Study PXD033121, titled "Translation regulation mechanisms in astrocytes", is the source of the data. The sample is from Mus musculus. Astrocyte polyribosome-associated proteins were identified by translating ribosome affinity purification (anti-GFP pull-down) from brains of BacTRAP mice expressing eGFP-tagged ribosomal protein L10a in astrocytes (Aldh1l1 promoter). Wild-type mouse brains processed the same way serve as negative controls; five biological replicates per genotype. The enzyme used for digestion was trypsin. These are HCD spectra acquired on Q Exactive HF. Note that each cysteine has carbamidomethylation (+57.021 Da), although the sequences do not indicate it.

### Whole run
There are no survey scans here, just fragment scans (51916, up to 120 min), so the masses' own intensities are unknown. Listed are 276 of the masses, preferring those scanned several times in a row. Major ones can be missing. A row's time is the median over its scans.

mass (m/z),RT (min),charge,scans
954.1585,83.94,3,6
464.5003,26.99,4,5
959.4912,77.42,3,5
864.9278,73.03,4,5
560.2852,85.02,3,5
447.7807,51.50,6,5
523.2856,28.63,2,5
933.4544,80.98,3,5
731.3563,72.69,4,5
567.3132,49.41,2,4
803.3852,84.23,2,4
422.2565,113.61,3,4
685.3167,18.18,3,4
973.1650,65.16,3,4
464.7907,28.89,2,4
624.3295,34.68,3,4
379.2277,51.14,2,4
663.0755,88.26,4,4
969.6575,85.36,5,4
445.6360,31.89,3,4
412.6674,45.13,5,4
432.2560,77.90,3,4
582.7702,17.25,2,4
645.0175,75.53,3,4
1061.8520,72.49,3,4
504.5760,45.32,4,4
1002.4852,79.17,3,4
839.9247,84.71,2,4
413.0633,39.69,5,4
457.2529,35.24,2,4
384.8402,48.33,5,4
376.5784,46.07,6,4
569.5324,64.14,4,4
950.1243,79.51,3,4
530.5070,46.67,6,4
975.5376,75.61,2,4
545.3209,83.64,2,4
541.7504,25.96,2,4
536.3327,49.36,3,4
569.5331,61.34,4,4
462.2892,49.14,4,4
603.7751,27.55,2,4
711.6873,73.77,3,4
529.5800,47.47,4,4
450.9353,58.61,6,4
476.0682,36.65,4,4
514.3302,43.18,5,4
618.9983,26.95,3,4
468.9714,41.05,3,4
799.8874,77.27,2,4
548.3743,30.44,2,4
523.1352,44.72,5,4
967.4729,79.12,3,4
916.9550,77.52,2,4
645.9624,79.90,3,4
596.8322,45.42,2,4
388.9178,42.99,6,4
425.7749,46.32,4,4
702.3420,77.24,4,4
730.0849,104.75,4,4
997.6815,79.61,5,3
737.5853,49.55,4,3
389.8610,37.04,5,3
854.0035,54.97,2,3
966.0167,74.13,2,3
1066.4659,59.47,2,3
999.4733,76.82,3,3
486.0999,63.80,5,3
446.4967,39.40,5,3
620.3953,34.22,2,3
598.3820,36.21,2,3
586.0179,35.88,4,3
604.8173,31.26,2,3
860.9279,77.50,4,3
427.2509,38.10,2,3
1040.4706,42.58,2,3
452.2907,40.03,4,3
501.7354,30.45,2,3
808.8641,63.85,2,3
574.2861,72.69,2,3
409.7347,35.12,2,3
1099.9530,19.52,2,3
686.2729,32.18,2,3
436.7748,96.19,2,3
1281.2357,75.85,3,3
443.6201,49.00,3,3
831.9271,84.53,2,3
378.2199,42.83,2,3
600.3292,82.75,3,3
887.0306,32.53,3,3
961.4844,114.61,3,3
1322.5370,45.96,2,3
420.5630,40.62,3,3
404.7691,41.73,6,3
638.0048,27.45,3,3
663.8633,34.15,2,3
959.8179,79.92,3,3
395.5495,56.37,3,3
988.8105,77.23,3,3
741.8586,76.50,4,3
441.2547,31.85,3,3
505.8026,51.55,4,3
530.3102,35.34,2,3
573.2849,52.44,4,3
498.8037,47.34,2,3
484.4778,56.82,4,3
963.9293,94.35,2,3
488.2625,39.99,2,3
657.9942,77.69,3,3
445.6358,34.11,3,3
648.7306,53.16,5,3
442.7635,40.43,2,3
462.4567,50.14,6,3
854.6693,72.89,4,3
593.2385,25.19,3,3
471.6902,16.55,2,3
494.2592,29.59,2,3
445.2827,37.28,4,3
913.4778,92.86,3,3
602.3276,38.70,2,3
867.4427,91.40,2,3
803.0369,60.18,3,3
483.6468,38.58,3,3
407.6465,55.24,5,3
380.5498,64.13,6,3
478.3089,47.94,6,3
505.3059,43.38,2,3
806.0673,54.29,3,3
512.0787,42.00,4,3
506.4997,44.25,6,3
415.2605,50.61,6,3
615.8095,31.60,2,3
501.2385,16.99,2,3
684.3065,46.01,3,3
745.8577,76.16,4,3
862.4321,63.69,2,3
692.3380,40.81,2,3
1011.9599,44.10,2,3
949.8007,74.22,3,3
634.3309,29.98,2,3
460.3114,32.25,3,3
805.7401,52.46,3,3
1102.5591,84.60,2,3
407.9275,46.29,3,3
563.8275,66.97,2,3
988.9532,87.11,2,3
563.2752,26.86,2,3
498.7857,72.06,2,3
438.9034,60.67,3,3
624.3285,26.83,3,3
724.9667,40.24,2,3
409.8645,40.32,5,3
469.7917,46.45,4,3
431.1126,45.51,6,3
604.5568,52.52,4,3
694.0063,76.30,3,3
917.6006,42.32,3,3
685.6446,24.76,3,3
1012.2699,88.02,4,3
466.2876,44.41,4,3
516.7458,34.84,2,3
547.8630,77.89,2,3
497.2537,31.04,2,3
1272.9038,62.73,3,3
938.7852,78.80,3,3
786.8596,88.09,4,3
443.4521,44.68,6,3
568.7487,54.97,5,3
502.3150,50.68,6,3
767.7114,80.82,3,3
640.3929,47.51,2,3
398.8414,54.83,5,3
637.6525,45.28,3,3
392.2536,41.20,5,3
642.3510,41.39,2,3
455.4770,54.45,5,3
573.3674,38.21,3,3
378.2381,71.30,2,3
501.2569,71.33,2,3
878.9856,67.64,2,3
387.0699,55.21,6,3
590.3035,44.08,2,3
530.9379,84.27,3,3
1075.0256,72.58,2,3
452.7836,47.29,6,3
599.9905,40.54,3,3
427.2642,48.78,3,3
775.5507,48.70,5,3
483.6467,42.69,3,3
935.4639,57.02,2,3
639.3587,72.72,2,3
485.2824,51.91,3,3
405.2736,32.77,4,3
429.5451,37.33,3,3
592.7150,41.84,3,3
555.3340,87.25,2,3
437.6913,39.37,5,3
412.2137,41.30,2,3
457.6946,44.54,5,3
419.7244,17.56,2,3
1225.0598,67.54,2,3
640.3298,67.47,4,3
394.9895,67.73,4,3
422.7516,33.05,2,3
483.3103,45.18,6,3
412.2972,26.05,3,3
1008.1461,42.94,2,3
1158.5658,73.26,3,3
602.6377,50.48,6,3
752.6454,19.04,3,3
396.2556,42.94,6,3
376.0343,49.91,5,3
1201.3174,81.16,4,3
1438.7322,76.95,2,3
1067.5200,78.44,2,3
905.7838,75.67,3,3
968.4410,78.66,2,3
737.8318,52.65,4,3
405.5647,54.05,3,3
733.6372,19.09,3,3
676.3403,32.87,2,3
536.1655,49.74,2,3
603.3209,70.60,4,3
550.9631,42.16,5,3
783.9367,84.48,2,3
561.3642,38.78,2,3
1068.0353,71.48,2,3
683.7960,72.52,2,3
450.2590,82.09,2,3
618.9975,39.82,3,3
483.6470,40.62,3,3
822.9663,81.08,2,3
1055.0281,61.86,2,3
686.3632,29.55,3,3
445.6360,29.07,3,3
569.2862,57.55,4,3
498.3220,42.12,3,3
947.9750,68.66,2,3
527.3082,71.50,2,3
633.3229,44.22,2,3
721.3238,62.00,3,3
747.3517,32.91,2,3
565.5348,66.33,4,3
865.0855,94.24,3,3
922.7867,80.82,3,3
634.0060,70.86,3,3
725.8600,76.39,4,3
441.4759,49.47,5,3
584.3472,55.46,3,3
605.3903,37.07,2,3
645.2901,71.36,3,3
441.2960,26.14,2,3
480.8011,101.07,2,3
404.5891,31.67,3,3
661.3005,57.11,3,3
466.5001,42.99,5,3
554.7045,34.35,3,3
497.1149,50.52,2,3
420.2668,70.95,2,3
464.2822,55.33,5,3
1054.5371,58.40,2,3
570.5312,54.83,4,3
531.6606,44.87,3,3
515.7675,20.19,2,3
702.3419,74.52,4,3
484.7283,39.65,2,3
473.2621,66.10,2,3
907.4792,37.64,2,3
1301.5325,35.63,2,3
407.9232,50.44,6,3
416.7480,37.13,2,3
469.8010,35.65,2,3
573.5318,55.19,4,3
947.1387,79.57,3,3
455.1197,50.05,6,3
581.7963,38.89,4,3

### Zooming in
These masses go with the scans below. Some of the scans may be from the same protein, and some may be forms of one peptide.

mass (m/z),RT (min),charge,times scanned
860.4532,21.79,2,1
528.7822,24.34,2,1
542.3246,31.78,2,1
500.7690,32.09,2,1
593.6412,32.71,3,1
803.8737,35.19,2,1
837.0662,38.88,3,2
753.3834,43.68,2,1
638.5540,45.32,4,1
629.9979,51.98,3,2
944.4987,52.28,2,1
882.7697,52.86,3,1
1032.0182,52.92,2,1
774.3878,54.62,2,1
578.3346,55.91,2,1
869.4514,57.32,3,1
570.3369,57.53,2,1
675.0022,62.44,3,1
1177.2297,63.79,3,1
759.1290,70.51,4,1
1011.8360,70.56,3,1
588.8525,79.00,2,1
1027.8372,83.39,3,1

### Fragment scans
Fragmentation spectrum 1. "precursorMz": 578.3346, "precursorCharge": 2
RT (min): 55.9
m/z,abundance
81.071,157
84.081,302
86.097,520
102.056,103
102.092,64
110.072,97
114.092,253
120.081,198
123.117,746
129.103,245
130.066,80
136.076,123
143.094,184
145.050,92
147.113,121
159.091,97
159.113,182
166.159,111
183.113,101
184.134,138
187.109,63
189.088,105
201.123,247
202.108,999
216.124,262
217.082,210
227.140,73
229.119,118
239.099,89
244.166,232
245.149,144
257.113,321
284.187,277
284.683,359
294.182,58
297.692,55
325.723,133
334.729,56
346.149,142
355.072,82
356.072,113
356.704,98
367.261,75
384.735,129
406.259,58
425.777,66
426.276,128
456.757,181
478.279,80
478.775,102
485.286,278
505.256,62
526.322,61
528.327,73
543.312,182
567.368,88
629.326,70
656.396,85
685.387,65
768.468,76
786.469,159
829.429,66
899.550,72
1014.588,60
Fragment annotation:
y1 147.11
y2 244.17
y7 786.47
y8 899.55
y9 1014.59
b2 257.11
b8++ 456.76
y1-H2O 129.10
y2-NH3 227.14
y7-H2O 768.47
y7-H2O++ 384.74
b2-H2O 239.10
a1 114.09
a2 229.12
K-NH3 immonium 84.08
L/I immonium 86.10
Possible peptides:
#1 (+42.01)-VDISDVKIPK, probability 0.80
Protein: Large ribosomal subunit protein eL6 (Rpl6, P47911), if the peptide is right

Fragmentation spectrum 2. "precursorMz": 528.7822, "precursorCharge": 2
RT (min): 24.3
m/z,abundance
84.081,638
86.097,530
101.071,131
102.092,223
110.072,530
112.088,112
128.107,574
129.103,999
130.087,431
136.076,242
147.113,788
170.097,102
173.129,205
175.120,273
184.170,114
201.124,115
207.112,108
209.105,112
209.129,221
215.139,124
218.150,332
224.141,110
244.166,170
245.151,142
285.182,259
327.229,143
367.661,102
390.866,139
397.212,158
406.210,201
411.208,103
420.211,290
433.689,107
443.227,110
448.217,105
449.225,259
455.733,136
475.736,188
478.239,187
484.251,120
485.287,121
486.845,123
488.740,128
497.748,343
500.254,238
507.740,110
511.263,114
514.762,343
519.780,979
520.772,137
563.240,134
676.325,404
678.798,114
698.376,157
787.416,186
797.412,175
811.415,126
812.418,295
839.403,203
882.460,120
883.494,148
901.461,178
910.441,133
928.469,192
Fragment annotation:
y1 147.11
y2 218.15
y4 484.25
y6 787.42
y7 901.46
b6 839.40
b6++ 420.21
b7 910.44
b7++ 455.73
y1-H2O 129.10
y1-NH3 130.09
y2-NH3 201.12
b6-H2O++ 411.21
a1 128.11
a6 811.42
a7 882.46
parent-H2O++ 519.78
K-NH3 immonium 84.08
L/I immonium 86.10
H immonium 110.07
R-NH3 immonium 112.09
Possible peptides:
#1 (+42.01)-LNFREHAK, probability 0.90
Protein: Microtubule-associated protein 2 (Map2, P20357)

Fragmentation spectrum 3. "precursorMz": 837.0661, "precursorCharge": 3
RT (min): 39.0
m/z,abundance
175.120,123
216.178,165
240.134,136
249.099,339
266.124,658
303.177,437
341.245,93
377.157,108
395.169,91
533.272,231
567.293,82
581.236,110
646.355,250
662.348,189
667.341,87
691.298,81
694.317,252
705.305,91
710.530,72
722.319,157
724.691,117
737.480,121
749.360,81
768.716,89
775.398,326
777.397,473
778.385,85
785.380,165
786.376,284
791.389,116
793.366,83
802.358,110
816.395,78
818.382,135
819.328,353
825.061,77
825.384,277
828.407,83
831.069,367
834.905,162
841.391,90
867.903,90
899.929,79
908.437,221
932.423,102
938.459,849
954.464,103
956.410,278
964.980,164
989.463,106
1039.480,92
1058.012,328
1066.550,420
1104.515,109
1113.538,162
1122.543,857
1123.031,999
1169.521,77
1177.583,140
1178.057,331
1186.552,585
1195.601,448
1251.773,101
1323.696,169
Fragment annotation:
y1 175.12
y2 303.18
y4 533.27
y5 646.36
y6 775.40
y7 938.46
y8 1066.55
y9 1195.60
y10 1323.70
y10++ 662.35
y12++ 777.40
y13++ 834.91
y14++ 908.44
y15++ 964.98
y17++ 1058.01
y18++ 1122.54
y19++ 1186.55
b2 266.12
b3 395.17
b5 581.24
b6 694.32
b7 841.39
b8 956.41
b12++ 722.32
b13++ 786.38
b14++ 867.90
b15++ 932.42
b17++ 1039.48
y9-H2O 1177.58
y14-NH3++ 899.93
y18-H2O++ 1113.54
y19-NH3++ 1178.06
b2-NH3 249.10
b3-H2O 377.16
parent-H2O+++ 831.07
Possible peptides:
#1 HQEGEIFDTEKEKYEITEQR, probability 0.99
Protein: Large ribosomal subunit protein eL6 (Rpl6, P47911)

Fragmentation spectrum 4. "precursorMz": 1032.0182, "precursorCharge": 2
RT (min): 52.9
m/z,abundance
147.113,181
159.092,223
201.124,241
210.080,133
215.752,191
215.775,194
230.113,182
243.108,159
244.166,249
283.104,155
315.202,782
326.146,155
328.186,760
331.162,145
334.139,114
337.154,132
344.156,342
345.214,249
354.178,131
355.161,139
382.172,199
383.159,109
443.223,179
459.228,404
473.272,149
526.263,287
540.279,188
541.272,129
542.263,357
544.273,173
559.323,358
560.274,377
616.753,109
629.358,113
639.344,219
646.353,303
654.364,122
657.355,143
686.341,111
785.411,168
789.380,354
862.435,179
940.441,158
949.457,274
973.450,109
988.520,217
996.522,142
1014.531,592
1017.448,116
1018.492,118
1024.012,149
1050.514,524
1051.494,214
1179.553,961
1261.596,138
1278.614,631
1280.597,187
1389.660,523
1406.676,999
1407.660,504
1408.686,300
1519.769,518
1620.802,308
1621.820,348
Fragment annotation:
y1 147.11
y3 315.20
y5 559.32
y6 646.35
y8 862.44
y9 949.46
y10 1050.51
y11 1179.55
y12 1278.61
y13 1406.68
y14 1519.77
y15 1620.80
b2 201.12
b5 443.22
b6 544.27
b7 657.36
b8 785.41
y12-NH3 1261.60
y13-NH3 1389.66
b6-H2O 526.26
b7-H2O 639.34
a7 629.36
internal QT 230.11
internal GGQ 243.11
internal TGGQ 344.16
Possible peptides:
#1 VTGGQTIQVETSSESPFPAK, probability 0.99
Protein: Microtubule-associated protein 2 (Map2, P20357)

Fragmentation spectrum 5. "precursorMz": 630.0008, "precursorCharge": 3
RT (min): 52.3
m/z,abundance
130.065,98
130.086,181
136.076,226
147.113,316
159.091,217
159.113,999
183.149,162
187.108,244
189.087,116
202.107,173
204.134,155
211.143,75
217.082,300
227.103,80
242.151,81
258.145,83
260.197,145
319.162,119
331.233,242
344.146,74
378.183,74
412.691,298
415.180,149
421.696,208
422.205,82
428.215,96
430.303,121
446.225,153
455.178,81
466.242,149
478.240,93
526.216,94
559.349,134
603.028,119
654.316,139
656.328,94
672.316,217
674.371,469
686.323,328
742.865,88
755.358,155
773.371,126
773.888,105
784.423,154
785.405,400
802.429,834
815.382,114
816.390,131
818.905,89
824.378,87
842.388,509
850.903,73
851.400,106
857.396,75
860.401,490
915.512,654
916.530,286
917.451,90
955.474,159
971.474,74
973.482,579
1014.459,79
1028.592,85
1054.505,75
Fragment annotation:
y1 147.11
y2 260.20
y3 331.23
y4 430.30
y5 559.35
y6 674.37
y7 802.43
y8 915.51
y9 1028.59
b2 258.15
b4 446.23
b6 672.32
b7 773.37
b8 860.40
b9 973.48
y1-NH3 130.09
y7-H2O 784.42
y7-NH3 785.41
b4-H2O 428.22
b6-H2O 654.32
b7-H2O 755.36
b7-H2O++ 378.18
b8-H2O 842.39
b8-H2O++ 421.70
b9-H2O 955.47
b9-H2O++ 478.24
b12-H2O++ 656.33
internal TS 189.09
internal PE 227.10
internal IQ 242.15
internal DEV 344.15
internal ETSP 415.18
Possible peptides:
#1 KETSPETSLIQDEVALK, probability 0.99
Protein: Microtubule-associated protein 2 (Map2, P20357)

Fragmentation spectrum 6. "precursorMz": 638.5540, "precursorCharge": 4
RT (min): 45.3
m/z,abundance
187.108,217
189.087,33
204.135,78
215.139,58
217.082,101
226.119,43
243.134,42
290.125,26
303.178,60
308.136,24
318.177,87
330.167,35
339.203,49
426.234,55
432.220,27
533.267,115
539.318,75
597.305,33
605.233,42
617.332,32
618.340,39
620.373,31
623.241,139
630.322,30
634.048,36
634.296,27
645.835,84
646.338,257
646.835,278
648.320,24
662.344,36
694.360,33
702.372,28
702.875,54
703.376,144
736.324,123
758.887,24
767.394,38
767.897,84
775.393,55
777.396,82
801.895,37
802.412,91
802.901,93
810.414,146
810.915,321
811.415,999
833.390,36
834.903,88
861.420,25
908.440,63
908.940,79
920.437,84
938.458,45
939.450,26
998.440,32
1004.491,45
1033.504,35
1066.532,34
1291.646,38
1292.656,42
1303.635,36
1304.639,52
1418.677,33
Against scan 3, the neutral mass is about 42.01 Da heavier. The peaks in common include scan 3's y2, y4, y6, y7, y10++, y12++, y13++ and y14++. Moved by the same mass: scan 3's b2 to 308.14, b5 to 623.24, b6 to 736.32.
Fragment annotation:
y2 303.18
y3 432.22
y4 533.27
y6 775.39
y7 938.46
y10++ 662.34
y12++ 777.40
y13++ 834.90
y14++ 908.44
b2 308.14
b5 623.24
b6 736.32
y7-H2O 920.44
b2-H2O 290.13
b5-H2O 605.23
parent-H2O++++ 634.05
parent-NH3++++ 634.30
y14++ 13C 908.94
Possible peptides:
#1 (+42.01)-HQEGEIFDTEKEKYEITEQR, probability 0.90
Protein: Large ribosomal subunit protein eL6 (Rpl6, P47911)

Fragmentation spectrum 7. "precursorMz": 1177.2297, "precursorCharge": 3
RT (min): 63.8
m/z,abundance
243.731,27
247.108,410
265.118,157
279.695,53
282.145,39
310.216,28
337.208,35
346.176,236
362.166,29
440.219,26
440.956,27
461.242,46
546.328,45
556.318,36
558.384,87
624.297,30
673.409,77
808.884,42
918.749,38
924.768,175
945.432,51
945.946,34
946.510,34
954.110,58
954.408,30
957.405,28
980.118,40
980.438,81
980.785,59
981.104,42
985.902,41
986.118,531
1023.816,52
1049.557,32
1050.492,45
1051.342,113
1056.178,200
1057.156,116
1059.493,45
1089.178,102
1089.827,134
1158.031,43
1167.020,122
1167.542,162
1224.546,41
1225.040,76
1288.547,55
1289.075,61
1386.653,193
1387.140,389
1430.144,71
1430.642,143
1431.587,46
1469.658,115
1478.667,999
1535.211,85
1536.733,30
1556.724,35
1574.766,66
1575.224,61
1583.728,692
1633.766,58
Fragment annotation:
y4 558.38
y4++ 279.70
y5 673.41
y5++ 337.21
y8 946.51
y14++ 808.88
y17++ 945.43
y21++ 1167.02
y22++ 1224.55
y25++ 1386.65
y26++ 1430.14
y27++ 1478.67
y28++ 1535.21
y29++ 1583.73
b2 265.12
b4 461.24
y19-NH3++ 1050.49
y21-H2O++ 1158.03
y27-H2O++ 1469.66
y29-H2O++ 1574.77
y29-NH3++ 1575.22
b2-H2O 247.11
b3-H2O 346.18
b5-H2O 556.32
internal PSP 282.15
internal PSPVQD 624.30
y22++ 13C 1225.04
y26++ 13C 1430.64
Possible peptides:
#1 YTVPLPSPVQDSENLSGESGSFYEGTDDKVRR, probability 0.90
Protein: Microtubule-associated protein 2 (Map2, P20357)

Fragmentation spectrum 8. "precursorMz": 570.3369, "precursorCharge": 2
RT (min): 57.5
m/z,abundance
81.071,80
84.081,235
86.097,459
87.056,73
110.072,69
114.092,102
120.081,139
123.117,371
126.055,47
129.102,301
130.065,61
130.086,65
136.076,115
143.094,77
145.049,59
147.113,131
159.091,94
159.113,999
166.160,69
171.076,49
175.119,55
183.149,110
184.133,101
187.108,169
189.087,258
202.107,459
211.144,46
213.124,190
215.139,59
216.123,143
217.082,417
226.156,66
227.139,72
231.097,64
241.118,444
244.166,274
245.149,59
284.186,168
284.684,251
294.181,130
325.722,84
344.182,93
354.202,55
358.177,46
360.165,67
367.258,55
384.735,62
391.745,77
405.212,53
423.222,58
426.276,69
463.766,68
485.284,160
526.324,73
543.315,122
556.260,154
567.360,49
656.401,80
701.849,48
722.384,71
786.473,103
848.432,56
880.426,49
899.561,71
Fragment annotation:
y1 147.11
y2 244.17
y7 786.47
y8 899.56
b2 241.12
b3 354.20
b5 556.26
y1-H2O 129.10
y1-NH3 130.09
y2-H2O 226.16
y2-NH3 227.14
y7-H2O++ 384.74
b4-H2O 423.22
a2 213.12
K-NH3 immonium 84.08
L/I immonium 86.10
Possible peptides:
#1 (+26.02)-VDISDVKIPK, probability 0.85
Protein: Large ribosomal subunit protein eL6 (Rpl6, P47911)

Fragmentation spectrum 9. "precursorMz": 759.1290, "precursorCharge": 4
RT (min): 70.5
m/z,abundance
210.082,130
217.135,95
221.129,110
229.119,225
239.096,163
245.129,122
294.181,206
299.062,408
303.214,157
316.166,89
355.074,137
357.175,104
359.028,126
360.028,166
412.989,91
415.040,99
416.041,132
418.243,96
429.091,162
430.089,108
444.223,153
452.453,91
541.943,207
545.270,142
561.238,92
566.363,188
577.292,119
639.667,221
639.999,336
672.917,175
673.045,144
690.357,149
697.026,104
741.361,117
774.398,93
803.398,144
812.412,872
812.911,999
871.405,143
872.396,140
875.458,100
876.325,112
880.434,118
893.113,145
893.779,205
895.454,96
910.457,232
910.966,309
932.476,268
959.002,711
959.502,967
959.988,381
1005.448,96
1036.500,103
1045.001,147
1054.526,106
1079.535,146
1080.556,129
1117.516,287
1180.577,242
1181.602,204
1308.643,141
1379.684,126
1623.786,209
Fragment annotation:
y2 303.21
y3 418.24
y6 774.40
y7 875.46
y8 932.48
y9 1079.54
y10 1180.58
y11 1308.64
y12 1379.68
y12++ 690.36
y14 1623.79
y14++ 812.41
y14+++ 541.94
y16++ 910.46
y17++ 959.00
y17+++ 639.67
y24+++ 893.11
b2 229.12
b3 357.18
b5 561.24
b8 876.33
b10 1117.52
y14-H2O++ 803.40
internal PPV 294.18
internal PFA 316.17
internal PFAQ 444.22
internal PFAQT 545.27
y17+++ 13C 640.00
y14++ 13C 812.91
y16++ 13C 910.97
y17++ 13C 959.50
Possible peptides:
#1 DLQGM(+15.99)EGEKLPPVPFAQTFGTNLEDRK, probability 0.99
Protein: Microtubule-associated protein 2 (Map2, P20357)

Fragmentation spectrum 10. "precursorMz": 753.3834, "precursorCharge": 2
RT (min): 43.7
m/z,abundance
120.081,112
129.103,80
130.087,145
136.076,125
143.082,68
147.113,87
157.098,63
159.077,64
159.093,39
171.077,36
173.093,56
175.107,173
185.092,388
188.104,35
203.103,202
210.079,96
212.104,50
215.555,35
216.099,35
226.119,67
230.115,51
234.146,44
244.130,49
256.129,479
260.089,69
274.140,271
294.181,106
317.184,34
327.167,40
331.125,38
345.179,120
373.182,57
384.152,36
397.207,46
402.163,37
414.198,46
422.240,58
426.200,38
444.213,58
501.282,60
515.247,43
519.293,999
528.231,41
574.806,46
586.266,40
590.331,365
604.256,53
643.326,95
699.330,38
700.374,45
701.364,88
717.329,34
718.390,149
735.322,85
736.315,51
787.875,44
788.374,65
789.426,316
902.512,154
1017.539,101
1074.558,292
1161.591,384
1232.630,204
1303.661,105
Fragment annotation:
y1 147.11
y2 294.18
y4 422.24
y5 519.29
y6 590.33
y7 718.39
y8 789.43
y9 902.51
y10 1017.54
y11 1074.56
y12 1161.59
y13 1232.63
y14 1303.66
b2 203.10
b3 274.14
b4 345.18
b7 604.26
b9 788.37
y1-H2O 129.10
y1-NH3 130.09
y7-NH3 701.36
y14-H2O++ 643.33
b2-H2O 185.09
b3-H2O 256.13
b4-H2O 327.17
b5-H2O 414.20
b8-H2O 699.33
a2 175.11
a4 317.18
internal AA 143.08
internal AS 159.08
internal TA 173.09
internal AAS-H2O 212.10
internal ASG 216.10
internal APG 226.12
internal AAS 230.12
internal TAA 244.13
internal SGD 260.09
internal ASGD 331.13
F immonium 120.08
Possible peptides:
#1 TTAASGDLAQAPGAFK, probability 0.99
Protein: Microtubule-associated protein 2 (Map2, P20357)

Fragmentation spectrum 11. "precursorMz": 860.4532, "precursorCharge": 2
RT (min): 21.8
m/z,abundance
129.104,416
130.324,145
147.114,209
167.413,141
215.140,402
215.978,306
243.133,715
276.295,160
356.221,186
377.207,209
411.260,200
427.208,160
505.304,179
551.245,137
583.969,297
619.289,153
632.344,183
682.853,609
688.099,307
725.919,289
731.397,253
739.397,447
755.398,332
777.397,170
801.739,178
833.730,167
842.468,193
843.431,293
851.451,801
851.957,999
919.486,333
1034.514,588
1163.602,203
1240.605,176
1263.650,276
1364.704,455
Fragment annotation:
y1 147.11
y3 377.21
y4 505.30
y6 731.40
y8 919.49
y9 1034.51
y11 1263.65
y12 1364.70
y12++ 682.85
y13++ 739.40
b2 243.13
b3 356.22
y1-H2O 129.10
a2 215.14
parent-H2O++ 851.45
parent-NH3++ 851.96
Possible peptides:
#1 ELITTKDTSPEKTEK, probability 0.99
Protein: Microtubule-associated protein 2 (Map2, P20357)

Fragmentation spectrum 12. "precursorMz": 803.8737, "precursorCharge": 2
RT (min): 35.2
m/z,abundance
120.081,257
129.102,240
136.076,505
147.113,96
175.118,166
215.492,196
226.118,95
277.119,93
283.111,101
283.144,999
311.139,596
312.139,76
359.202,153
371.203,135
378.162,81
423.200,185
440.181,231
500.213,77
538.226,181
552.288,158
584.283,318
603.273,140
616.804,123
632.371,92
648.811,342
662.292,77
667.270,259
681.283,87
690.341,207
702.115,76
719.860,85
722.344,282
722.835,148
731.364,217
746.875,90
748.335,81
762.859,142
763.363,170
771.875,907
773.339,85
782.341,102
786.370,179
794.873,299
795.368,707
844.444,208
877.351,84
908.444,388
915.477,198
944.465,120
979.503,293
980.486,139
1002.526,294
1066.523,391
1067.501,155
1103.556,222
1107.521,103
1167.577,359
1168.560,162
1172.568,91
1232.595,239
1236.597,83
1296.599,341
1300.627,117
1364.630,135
Fragment annotation:
y1 175.12
y3 423.20
y4 538.23
y5 667.27
y6 795.37
y7 908.44
y8 979.50
y9 1066.52
y10 1167.58
y10++ 584.28
y11 1296.60
y11++ 648.81
y12++ 722.34
b2 311.14
b3 440.18
y3-CH4SO 359.20
y5-CH4SO 603.27
y6-CH4SO 731.36
y9-CH4SO 1002.53
y10-CH4SO++ 552.29
y11-CH4SO++ 616.80
y12-CH4SO++ 690.34
b6-H2O 681.28
a2 283.14
parent-CH4SO++ 771.88
parent-H2O++ 794.87
internal FE 277.12
internal FET 378.16
F immonium 120.08
Y immonium 136.08
Possible peptides:
#1 YFETSALKEDM(+15.99)TR, probability 0.99
Protein: Microtubule-associated protein 2 (Map2, P20357)

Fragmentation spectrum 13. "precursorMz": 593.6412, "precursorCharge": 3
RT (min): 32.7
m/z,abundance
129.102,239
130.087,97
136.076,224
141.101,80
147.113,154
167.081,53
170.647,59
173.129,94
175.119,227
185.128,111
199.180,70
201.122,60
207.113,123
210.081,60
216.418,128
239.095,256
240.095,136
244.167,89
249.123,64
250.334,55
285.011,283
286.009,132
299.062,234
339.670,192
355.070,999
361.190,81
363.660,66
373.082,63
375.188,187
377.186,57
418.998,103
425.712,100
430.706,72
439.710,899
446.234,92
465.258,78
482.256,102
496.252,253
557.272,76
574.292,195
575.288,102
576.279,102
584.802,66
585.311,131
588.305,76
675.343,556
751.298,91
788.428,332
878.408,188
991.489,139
Fragment annotation:
y1 175.12
y4 446.23
y5 574.29
y6 675.34
y7 788.43
b6++ 339.67
b7++ 375.19
b8 878.41
b8++ 439.71
b9 991.49
b9++ 496.25
y5-NH3 557.27
b8-H2O++ 430.71
Possible peptides:
#1 (+42.01)-ARVDHGAEIITQSPSR, probability 0.65
Protein: Microtubule-associated protein 2 (Map2, P20357), if the peptide is right

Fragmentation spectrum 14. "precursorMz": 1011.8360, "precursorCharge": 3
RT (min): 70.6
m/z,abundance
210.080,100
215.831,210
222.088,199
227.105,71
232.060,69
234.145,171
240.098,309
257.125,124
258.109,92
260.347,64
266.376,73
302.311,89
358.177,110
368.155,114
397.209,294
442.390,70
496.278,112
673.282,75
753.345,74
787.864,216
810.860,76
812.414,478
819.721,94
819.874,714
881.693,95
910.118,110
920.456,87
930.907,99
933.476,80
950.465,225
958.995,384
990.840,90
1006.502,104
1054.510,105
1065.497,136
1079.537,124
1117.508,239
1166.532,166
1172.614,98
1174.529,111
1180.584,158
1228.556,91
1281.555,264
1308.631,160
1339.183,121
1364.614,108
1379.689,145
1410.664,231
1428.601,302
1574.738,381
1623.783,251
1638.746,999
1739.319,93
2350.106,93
The same neutral mass as scan 9, in a different charge state and at about the same time. The peaks in common include that scan's b10, y9, y10, y11, y12, y14, y14++ and y17++.
Fragment annotation:
y9 1079.54
y10 1180.58
y11 1308.63
y12 1379.69
y14 1623.78
y14++ 812.41
y17++ 959.00
y21++ 1172.61
y24++ 1339.18
b10 1117.51
b13 1410.66
y17-NH3++ 950.47
Possible peptides:
#1 DLQGM(+15.99)EGEKLPPVPFAQTFGTNLEDRK, probability 0.90
Protein: Microtubule-associated protein 2 (Map2, P20357)

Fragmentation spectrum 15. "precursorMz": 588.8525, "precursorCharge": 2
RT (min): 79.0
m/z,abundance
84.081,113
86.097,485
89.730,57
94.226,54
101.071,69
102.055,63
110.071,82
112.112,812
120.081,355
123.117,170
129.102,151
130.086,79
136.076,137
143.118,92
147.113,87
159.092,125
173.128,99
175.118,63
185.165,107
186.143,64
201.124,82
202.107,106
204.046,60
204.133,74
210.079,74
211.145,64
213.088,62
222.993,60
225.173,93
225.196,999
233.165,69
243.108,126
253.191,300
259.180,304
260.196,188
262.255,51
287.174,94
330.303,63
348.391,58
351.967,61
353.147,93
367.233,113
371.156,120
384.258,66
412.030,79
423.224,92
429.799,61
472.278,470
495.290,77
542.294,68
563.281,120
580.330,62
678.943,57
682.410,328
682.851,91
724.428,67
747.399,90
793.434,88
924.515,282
Fragment annotation:
y1 147.11
y2 260.20
y4 472.28
y6 682.41
y8 924.52
b2 253.19
b3 367.23
b4 495.29
y1-H2O 129.10
y1-NH3 130.09
y7-NH3 793.43
a1 112.11
a2 225.20
parent-NH3++ 580.33
internal PL 211.15
internal PD 213.09
internal NQ 243.11
internal PLPD 423.22
K-NH3 immonium 84.08
L/I immonium 86.10
Q immonium 101.07
Possible peptides:
#1 (+26.02)-LINQPLPDLK, probability 0.85
Protein: Microtubule-associated protein 2 (Map2, P20357)

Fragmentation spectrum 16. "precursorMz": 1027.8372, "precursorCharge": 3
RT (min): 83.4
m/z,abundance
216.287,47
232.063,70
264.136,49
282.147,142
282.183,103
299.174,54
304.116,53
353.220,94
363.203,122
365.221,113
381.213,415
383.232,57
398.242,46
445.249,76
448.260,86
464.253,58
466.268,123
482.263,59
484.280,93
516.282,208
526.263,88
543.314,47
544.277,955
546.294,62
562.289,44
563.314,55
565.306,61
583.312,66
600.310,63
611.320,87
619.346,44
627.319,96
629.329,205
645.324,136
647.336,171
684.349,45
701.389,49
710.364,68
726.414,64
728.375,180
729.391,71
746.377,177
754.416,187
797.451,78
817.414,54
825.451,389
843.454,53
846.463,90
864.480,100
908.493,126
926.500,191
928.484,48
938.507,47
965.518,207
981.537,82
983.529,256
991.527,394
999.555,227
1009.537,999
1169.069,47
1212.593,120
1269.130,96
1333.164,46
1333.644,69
Fragment annotation:
y5 543.31
y20++ 1169.07
y21++ 1212.59
y22++ 1269.13
y23++ 1333.16
b3 304.12
Possible peptides:
#1 SDTLQISDLLVSESREEFVETCPGELK, probability 0.60
Protein: Microtubule-associated protein 2 (Map2, P20357), if the peptide is right

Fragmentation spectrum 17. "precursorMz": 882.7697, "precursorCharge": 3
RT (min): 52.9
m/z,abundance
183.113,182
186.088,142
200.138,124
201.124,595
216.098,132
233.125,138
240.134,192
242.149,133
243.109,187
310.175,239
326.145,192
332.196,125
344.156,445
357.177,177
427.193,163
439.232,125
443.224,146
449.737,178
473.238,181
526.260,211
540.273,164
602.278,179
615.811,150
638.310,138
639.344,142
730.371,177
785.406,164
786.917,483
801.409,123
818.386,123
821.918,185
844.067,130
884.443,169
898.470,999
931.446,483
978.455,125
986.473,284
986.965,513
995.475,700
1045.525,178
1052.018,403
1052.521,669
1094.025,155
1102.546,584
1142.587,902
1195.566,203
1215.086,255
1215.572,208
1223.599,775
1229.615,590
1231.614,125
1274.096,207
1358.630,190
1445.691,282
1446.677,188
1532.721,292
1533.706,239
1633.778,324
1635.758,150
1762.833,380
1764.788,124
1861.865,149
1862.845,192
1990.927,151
Against scan 4, this peptide measures about 583.27 Da heavier. Recurring here: that scan's b2, b5 and b8. Shifted by that mass: that scan's y1 to 730.37 (y5 here), y3 to 898.47 (y7 here), y5 to 1142.59 (y9 here), y6 to 1229.62 (y10 here), y8 to 1445.69 (y12 here).
Fragment annotation:
y2 310.18
y3 473.24
y4 602.28
y5 730.37
y6 801.41
y7 898.47
y7++ 449.74
y8 1045.53
y9 1142.59
y10 1229.62
y12 1445.69
y13 1532.72
y14 1633.78
y15 1762.83
y16 1861.87
y16++ 931.45
y17++ 995.48
y18++ 1052.02
y19++ 1102.55
y22++ 1223.60
y23++ 1274.10
b2 201.12
b5 443.22
b8 785.41
y5-NH3++ 357.18
y17-H2O++ 986.47
y17-NH3++ 986.97
y19-NH3++ 1094.03
y22-NH3++ 1215.09
b2-H2O 183.11
b3-H2O 240.13
b6-H2O 526.26
b7-H2O 639.34
internal GQ 186.09
internal AK 200.14
internal TGG 216.10
internal IQ 242.15
internal GGQ 243.11
internal TGGQ 344.16
y18++ 13C 1052.52
Possible peptides:
#1 VTGGQTIQVETSSESPFPAKEYYK, probability 0.99
Protein: Microtubule-associated protein 2 (Map2, P20357)

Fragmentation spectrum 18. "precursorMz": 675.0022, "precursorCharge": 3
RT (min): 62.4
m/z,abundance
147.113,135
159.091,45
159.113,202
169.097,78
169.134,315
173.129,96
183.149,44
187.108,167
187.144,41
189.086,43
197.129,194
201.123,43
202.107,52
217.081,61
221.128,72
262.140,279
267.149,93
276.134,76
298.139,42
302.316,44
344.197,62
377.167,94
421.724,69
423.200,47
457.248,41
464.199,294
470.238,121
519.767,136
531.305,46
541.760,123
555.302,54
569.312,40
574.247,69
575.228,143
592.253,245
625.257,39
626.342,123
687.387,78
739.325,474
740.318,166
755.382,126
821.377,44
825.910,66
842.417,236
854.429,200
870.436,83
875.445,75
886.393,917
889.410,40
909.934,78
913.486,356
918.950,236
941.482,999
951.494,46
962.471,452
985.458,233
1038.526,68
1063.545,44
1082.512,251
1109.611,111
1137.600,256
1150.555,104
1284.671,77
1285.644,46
Fragment annotation:
y1 147.11
y2 262.14
y3 377.17
y3++ 189.09
y4 464.20
y5 592.25
y6 739.33
y7 886.39
y8 985.46
y9 1082.51
y9++ 541.76
y14++ 825.91
y15++ 854.43
y16++ 918.95
y17++ 962.47
b2 187.11
b8 870.44
b9 941.48
b10 1038.53
b10++ 519.77
b11 1137.60
b11++ 569.31
b12 1284.67
y5-H2O 574.25
y5-NH3 575.23
y16-H2O++ 909.93
b2-H2O 169.10
b3-H2O 298.14
a2 159.11
a9 913.49
a11 1109.61
internal PV-CO 169.13
internal PV 197.13
internal SE 217.08
internal FQ 276.13
internal PVF 344.20
internal FFQ 423.20
Possible peptides:
#1 VSEGPRPFAPVFFQSDDK, probability 0.99
Protein: Microtubule-associated protein 2 (Map2, P20357)

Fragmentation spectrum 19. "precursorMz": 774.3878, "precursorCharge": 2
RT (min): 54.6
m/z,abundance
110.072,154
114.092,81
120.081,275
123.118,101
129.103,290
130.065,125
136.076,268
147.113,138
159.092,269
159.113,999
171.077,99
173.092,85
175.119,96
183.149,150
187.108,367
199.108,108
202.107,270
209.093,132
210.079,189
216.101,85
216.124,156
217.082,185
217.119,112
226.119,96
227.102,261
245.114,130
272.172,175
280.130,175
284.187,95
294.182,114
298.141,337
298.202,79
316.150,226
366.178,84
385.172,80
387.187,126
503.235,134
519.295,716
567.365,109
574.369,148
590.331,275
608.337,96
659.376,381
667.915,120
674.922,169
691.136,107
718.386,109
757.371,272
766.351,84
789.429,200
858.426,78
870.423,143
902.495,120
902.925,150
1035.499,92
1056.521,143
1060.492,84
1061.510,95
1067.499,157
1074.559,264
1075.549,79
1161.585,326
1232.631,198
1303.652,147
Relative to scan 10, this peptide measures about 42.01 Da heavier. Recurring here: that scan's y6, y7, y8, y9, y11, y12, y13 and y14. Shifted by that mass: that scan's b2 to 245.11, b3 to 316.15, b4 to 387.19.
Fragment annotation:
y1 147.11
y2 294.18
y5 519.30
y6 590.33
y7 718.39
y8 789.43
y9 902.50
y11 1074.56
y12 1161.59
y13 1232.63
y14 1303.65
b2 245.11
b3 316.15
b4 387.19
y1-H2O 129.10
b2-H2O 227.10
b3-H2O 298.14
a2 217.12
internal APG 226.12
F immonium 120.08
Possible peptides:
#1 (+42.01)-TTAASGDLAQAPGAFK, probability 0.85
Protein: Microtubule-associated protein 2 (Map2, P20357)

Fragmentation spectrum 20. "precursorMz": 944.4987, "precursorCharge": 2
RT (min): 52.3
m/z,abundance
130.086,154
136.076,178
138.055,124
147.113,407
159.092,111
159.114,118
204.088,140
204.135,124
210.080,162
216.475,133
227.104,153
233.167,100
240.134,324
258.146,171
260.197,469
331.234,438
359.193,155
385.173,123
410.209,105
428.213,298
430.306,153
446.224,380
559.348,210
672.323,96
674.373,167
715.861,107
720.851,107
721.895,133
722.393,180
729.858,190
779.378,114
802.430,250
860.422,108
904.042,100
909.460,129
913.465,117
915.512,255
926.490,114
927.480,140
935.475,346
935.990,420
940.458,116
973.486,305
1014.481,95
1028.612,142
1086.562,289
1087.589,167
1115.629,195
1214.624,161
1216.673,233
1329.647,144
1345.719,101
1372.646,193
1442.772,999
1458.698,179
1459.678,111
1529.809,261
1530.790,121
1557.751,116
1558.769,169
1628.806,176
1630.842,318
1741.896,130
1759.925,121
Same neutral mass as scan 5, in a different charge state and at about the same time. Shared peaks include scan 5's y2, y3, y4, y5, y6, y7, y8 and y9.
Fragment annotation:
y1 147.11
y2 260.20
y3 331.23
y4 430.31
y5 559.35
y6 674.37
y7 802.43
y8 915.51
y9 1028.61
y10 1115.63
y11 1216.67
y12 1345.72
y13 1442.77
y13++ 721.90
y14 1529.81
y15 1630.84
y16 1759.93
b2 258.15
b3 359.19
b4 446.22
b6 672.32
b9 973.49
b10 1086.56
b11 1214.62
b12 1329.65
b13 1458.70
b13++ 729.86
b14 1557.75
b14++ 779.38
b15 1628.81
b16 1741.90
y1-NH3 130.09
b2-H2O 240.13
b4-H2O 428.21
b13-H2O++ 720.85
parent-H2O++ 935.48
parent-NH3++ 935.99
internal PE 227.10
y13++ 13C 722.39
Possible peptides:
#1 KETSPETSLIQDEVALK, probability 0.99
Protein: Microtubule-associated protein 2 (Map2, P20357)

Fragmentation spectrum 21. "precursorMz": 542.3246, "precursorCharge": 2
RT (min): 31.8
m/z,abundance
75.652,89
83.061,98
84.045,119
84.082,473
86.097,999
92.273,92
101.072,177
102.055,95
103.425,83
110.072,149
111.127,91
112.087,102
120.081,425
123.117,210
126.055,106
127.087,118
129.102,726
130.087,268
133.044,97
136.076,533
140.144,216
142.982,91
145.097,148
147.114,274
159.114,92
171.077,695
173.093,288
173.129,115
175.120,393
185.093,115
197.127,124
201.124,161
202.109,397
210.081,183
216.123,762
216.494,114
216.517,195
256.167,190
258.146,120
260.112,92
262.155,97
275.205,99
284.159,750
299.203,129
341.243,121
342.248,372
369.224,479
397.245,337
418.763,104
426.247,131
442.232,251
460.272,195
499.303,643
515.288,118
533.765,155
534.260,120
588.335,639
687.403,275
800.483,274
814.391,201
Fragment annotation:
y1 147.11
y2 275.21
y5 588.34
y6 687.40
y7 800.48
b2 171.08
b3 284.16
b4 397.25
y1-H2O 129.10
y1-NH3 130.09
b9-H2O++ 460.27
a3 256.17
internal PSEK 442.23
E-H2O immonium 84.05
K-NH3 immonium 84.08
L/I immonium 86.10
E immonium 102.06
Possible peptides:
#1 (+26.02)-SGILVPSEKK, probability 0.55
Protein: Microtubule-associated protein 2 (Map2, P20357), if the peptide is right

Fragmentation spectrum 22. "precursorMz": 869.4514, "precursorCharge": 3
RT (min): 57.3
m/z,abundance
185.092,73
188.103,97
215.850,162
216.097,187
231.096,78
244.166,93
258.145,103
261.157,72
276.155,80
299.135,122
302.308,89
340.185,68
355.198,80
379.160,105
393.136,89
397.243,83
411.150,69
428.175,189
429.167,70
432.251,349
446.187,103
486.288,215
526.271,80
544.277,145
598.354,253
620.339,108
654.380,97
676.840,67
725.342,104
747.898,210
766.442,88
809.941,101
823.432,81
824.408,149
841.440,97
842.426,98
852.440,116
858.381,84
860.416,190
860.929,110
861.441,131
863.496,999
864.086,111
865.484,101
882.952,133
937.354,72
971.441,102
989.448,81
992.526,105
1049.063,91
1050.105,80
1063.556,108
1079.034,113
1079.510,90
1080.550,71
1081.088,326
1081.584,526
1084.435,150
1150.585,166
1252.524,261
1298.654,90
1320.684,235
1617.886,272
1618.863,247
Fragment annotation:
y2 244.17
y5 598.35
y7 766.44
y8 863.50
y8++ 432.25
y9 992.53
y16 1617.89
y17++ 882.95
y21++ 1081.09
b2 216.10
b4 446.19
b8 842.43
b9 989.45
y3-H2O 355.20
b3-H2O 299.14
b4-H2O 428.18
b4-NH3 429.17
b7-H2O 725.34
b8-H2O 824.41
b9-H2O 971.44
a2 188.10
internal PS 185.09
internal TE 231.10
internal KE 258.15
internal PSIV 397.24
internal PSIVM(+15.99) 544.28
internal PPAPKE 620.34
y21++ 13C 1081.58
Possible peptides:
#1 QSTEPSIVM(+15.99)PSIGLSAEPPAPKEPK, probability 0.90
Protein: Microtubule-associated protein 2 (Map2, P20357)

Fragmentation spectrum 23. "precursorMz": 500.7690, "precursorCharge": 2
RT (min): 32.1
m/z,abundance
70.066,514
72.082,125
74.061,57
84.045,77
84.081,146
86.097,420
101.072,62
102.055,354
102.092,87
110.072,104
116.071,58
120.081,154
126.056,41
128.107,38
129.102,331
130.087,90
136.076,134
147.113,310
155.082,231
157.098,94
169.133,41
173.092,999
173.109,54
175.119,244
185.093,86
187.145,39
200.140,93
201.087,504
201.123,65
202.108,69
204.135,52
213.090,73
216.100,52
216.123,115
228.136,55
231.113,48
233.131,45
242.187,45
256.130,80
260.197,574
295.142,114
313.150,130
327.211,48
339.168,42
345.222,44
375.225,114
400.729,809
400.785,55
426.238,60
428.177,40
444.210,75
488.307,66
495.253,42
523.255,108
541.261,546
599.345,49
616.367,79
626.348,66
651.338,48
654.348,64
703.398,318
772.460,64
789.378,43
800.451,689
Fragment annotation:
y1 147.11
y2 260.20
y3 375.23
y4 488.31
y5 616.37
y6 703.40
y7 800.45
y7++ 400.73
b2 201.09
y1-H2O 129.10
y1-NH3 130.09
y2-H2O 242.19
y5-NH3 599.35
a2 173.09
internal PS-CO 157.10
internal PS 185.09
internal PSQ-H2O 295.14
internal PSQ 313.15
internal PSQL 426.24
internal SQLD 444.21
internal PSQLD 541.26
internal PSQLDI 654.35
P immonium 70.07
E-H2O immonium 84.05
K-NH3 immonium 84.08
L/I immonium 86.10
Q immonium 101.07
E immonium 102.06
Possible peptides:
#1 AEPSQLDIK, probability 0.99
Protein: Microtubule-associated protein 2 (Map2, P20357)

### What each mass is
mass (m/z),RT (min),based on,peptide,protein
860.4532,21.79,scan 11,ELITTKDTSPEKTEK,Map2
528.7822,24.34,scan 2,(+42.01)-LNFREHAK,Map2
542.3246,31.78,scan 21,(+26.02)-SGILVPSEKK (uncertain),"Map2, if the peptide is right"
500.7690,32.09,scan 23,AEPSQLDIK,Map2
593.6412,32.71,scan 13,(+42.01)-ARVDHGAEIITQSPSR (uncertain),"Map2, if the peptide is right"
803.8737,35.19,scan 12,YFETSALKEDM(+15.99)TR,Map2
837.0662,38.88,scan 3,HQEGEIFDTEKEKYEITEQR,Rpl6
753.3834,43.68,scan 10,TTAASGDLAQAPGAFK,Map2
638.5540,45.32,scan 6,(+42.01)-HQEGEIFDTEKEKYEITEQR,Rpl6
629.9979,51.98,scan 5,KETSPETSLIQDEVALK,Map2
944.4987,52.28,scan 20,KETSPETSLIQDEVALK,Map2
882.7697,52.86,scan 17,VTGGQTIQVETSSESPFPAKEYYK,Map2
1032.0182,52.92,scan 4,VTGGQTIQVETSSESPFPAK,Map2
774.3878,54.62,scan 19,(+42.01)-TTAASGDLAQAPGAFK,Map2
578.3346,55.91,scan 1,(+42.01)-VDISDVKIPK (uncertain),"Rpl6, if the peptide is right"
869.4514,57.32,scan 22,QSTEPSIVM(+15.99)PSIGLSAEPPAPKEPK,Map2
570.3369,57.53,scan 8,(+26.02)-VDISDVKIPK,Rpl6
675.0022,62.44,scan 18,VSEGPRPFAPVFFQSDDK,Map2
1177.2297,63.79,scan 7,YTVPLPSPVQDSENLSGESGSFYEGTDDKVRR,Map2
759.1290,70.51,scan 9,DLQGM(+15.99)EGEKLPPVPFAQTFGTNLEDRK,Map2
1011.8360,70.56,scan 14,DLQGM(+15.99)EGEKLPPVPFAQTFGTNLEDRK,Map2
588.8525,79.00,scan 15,(+26.02)-LINQPLPDLK,Map2
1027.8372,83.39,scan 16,SDTLQISDLLVSESREEFVETCPGELK (uncertain),"Map2, if the peptide is right"

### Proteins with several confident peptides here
- Scans 2, 4, 5, 7, 9, 10, 11, 12, 14, 15, 17, 18, 19, 20, 22 and 23: 13 peptides of Microtubule-associated protein 2 (Map2, P20357). These scans cover residues 210-261, 332-349, 570-582, 776-799, 877-908, 1005-1019, 1047-1055, 1158-1174, 1511-1526, 1663-1672 and 1763-1770 of its 1828 residues. Scans 13, 16 and 21 may belong here too.
- Scans 3, 6 and 8: 2 peptides of Large ribosomal subunit protein eL6 (Rpl6, P47911). These scans cover residues 209-218 and 235-254 of its 296 residues. Scan 1 may belong here too.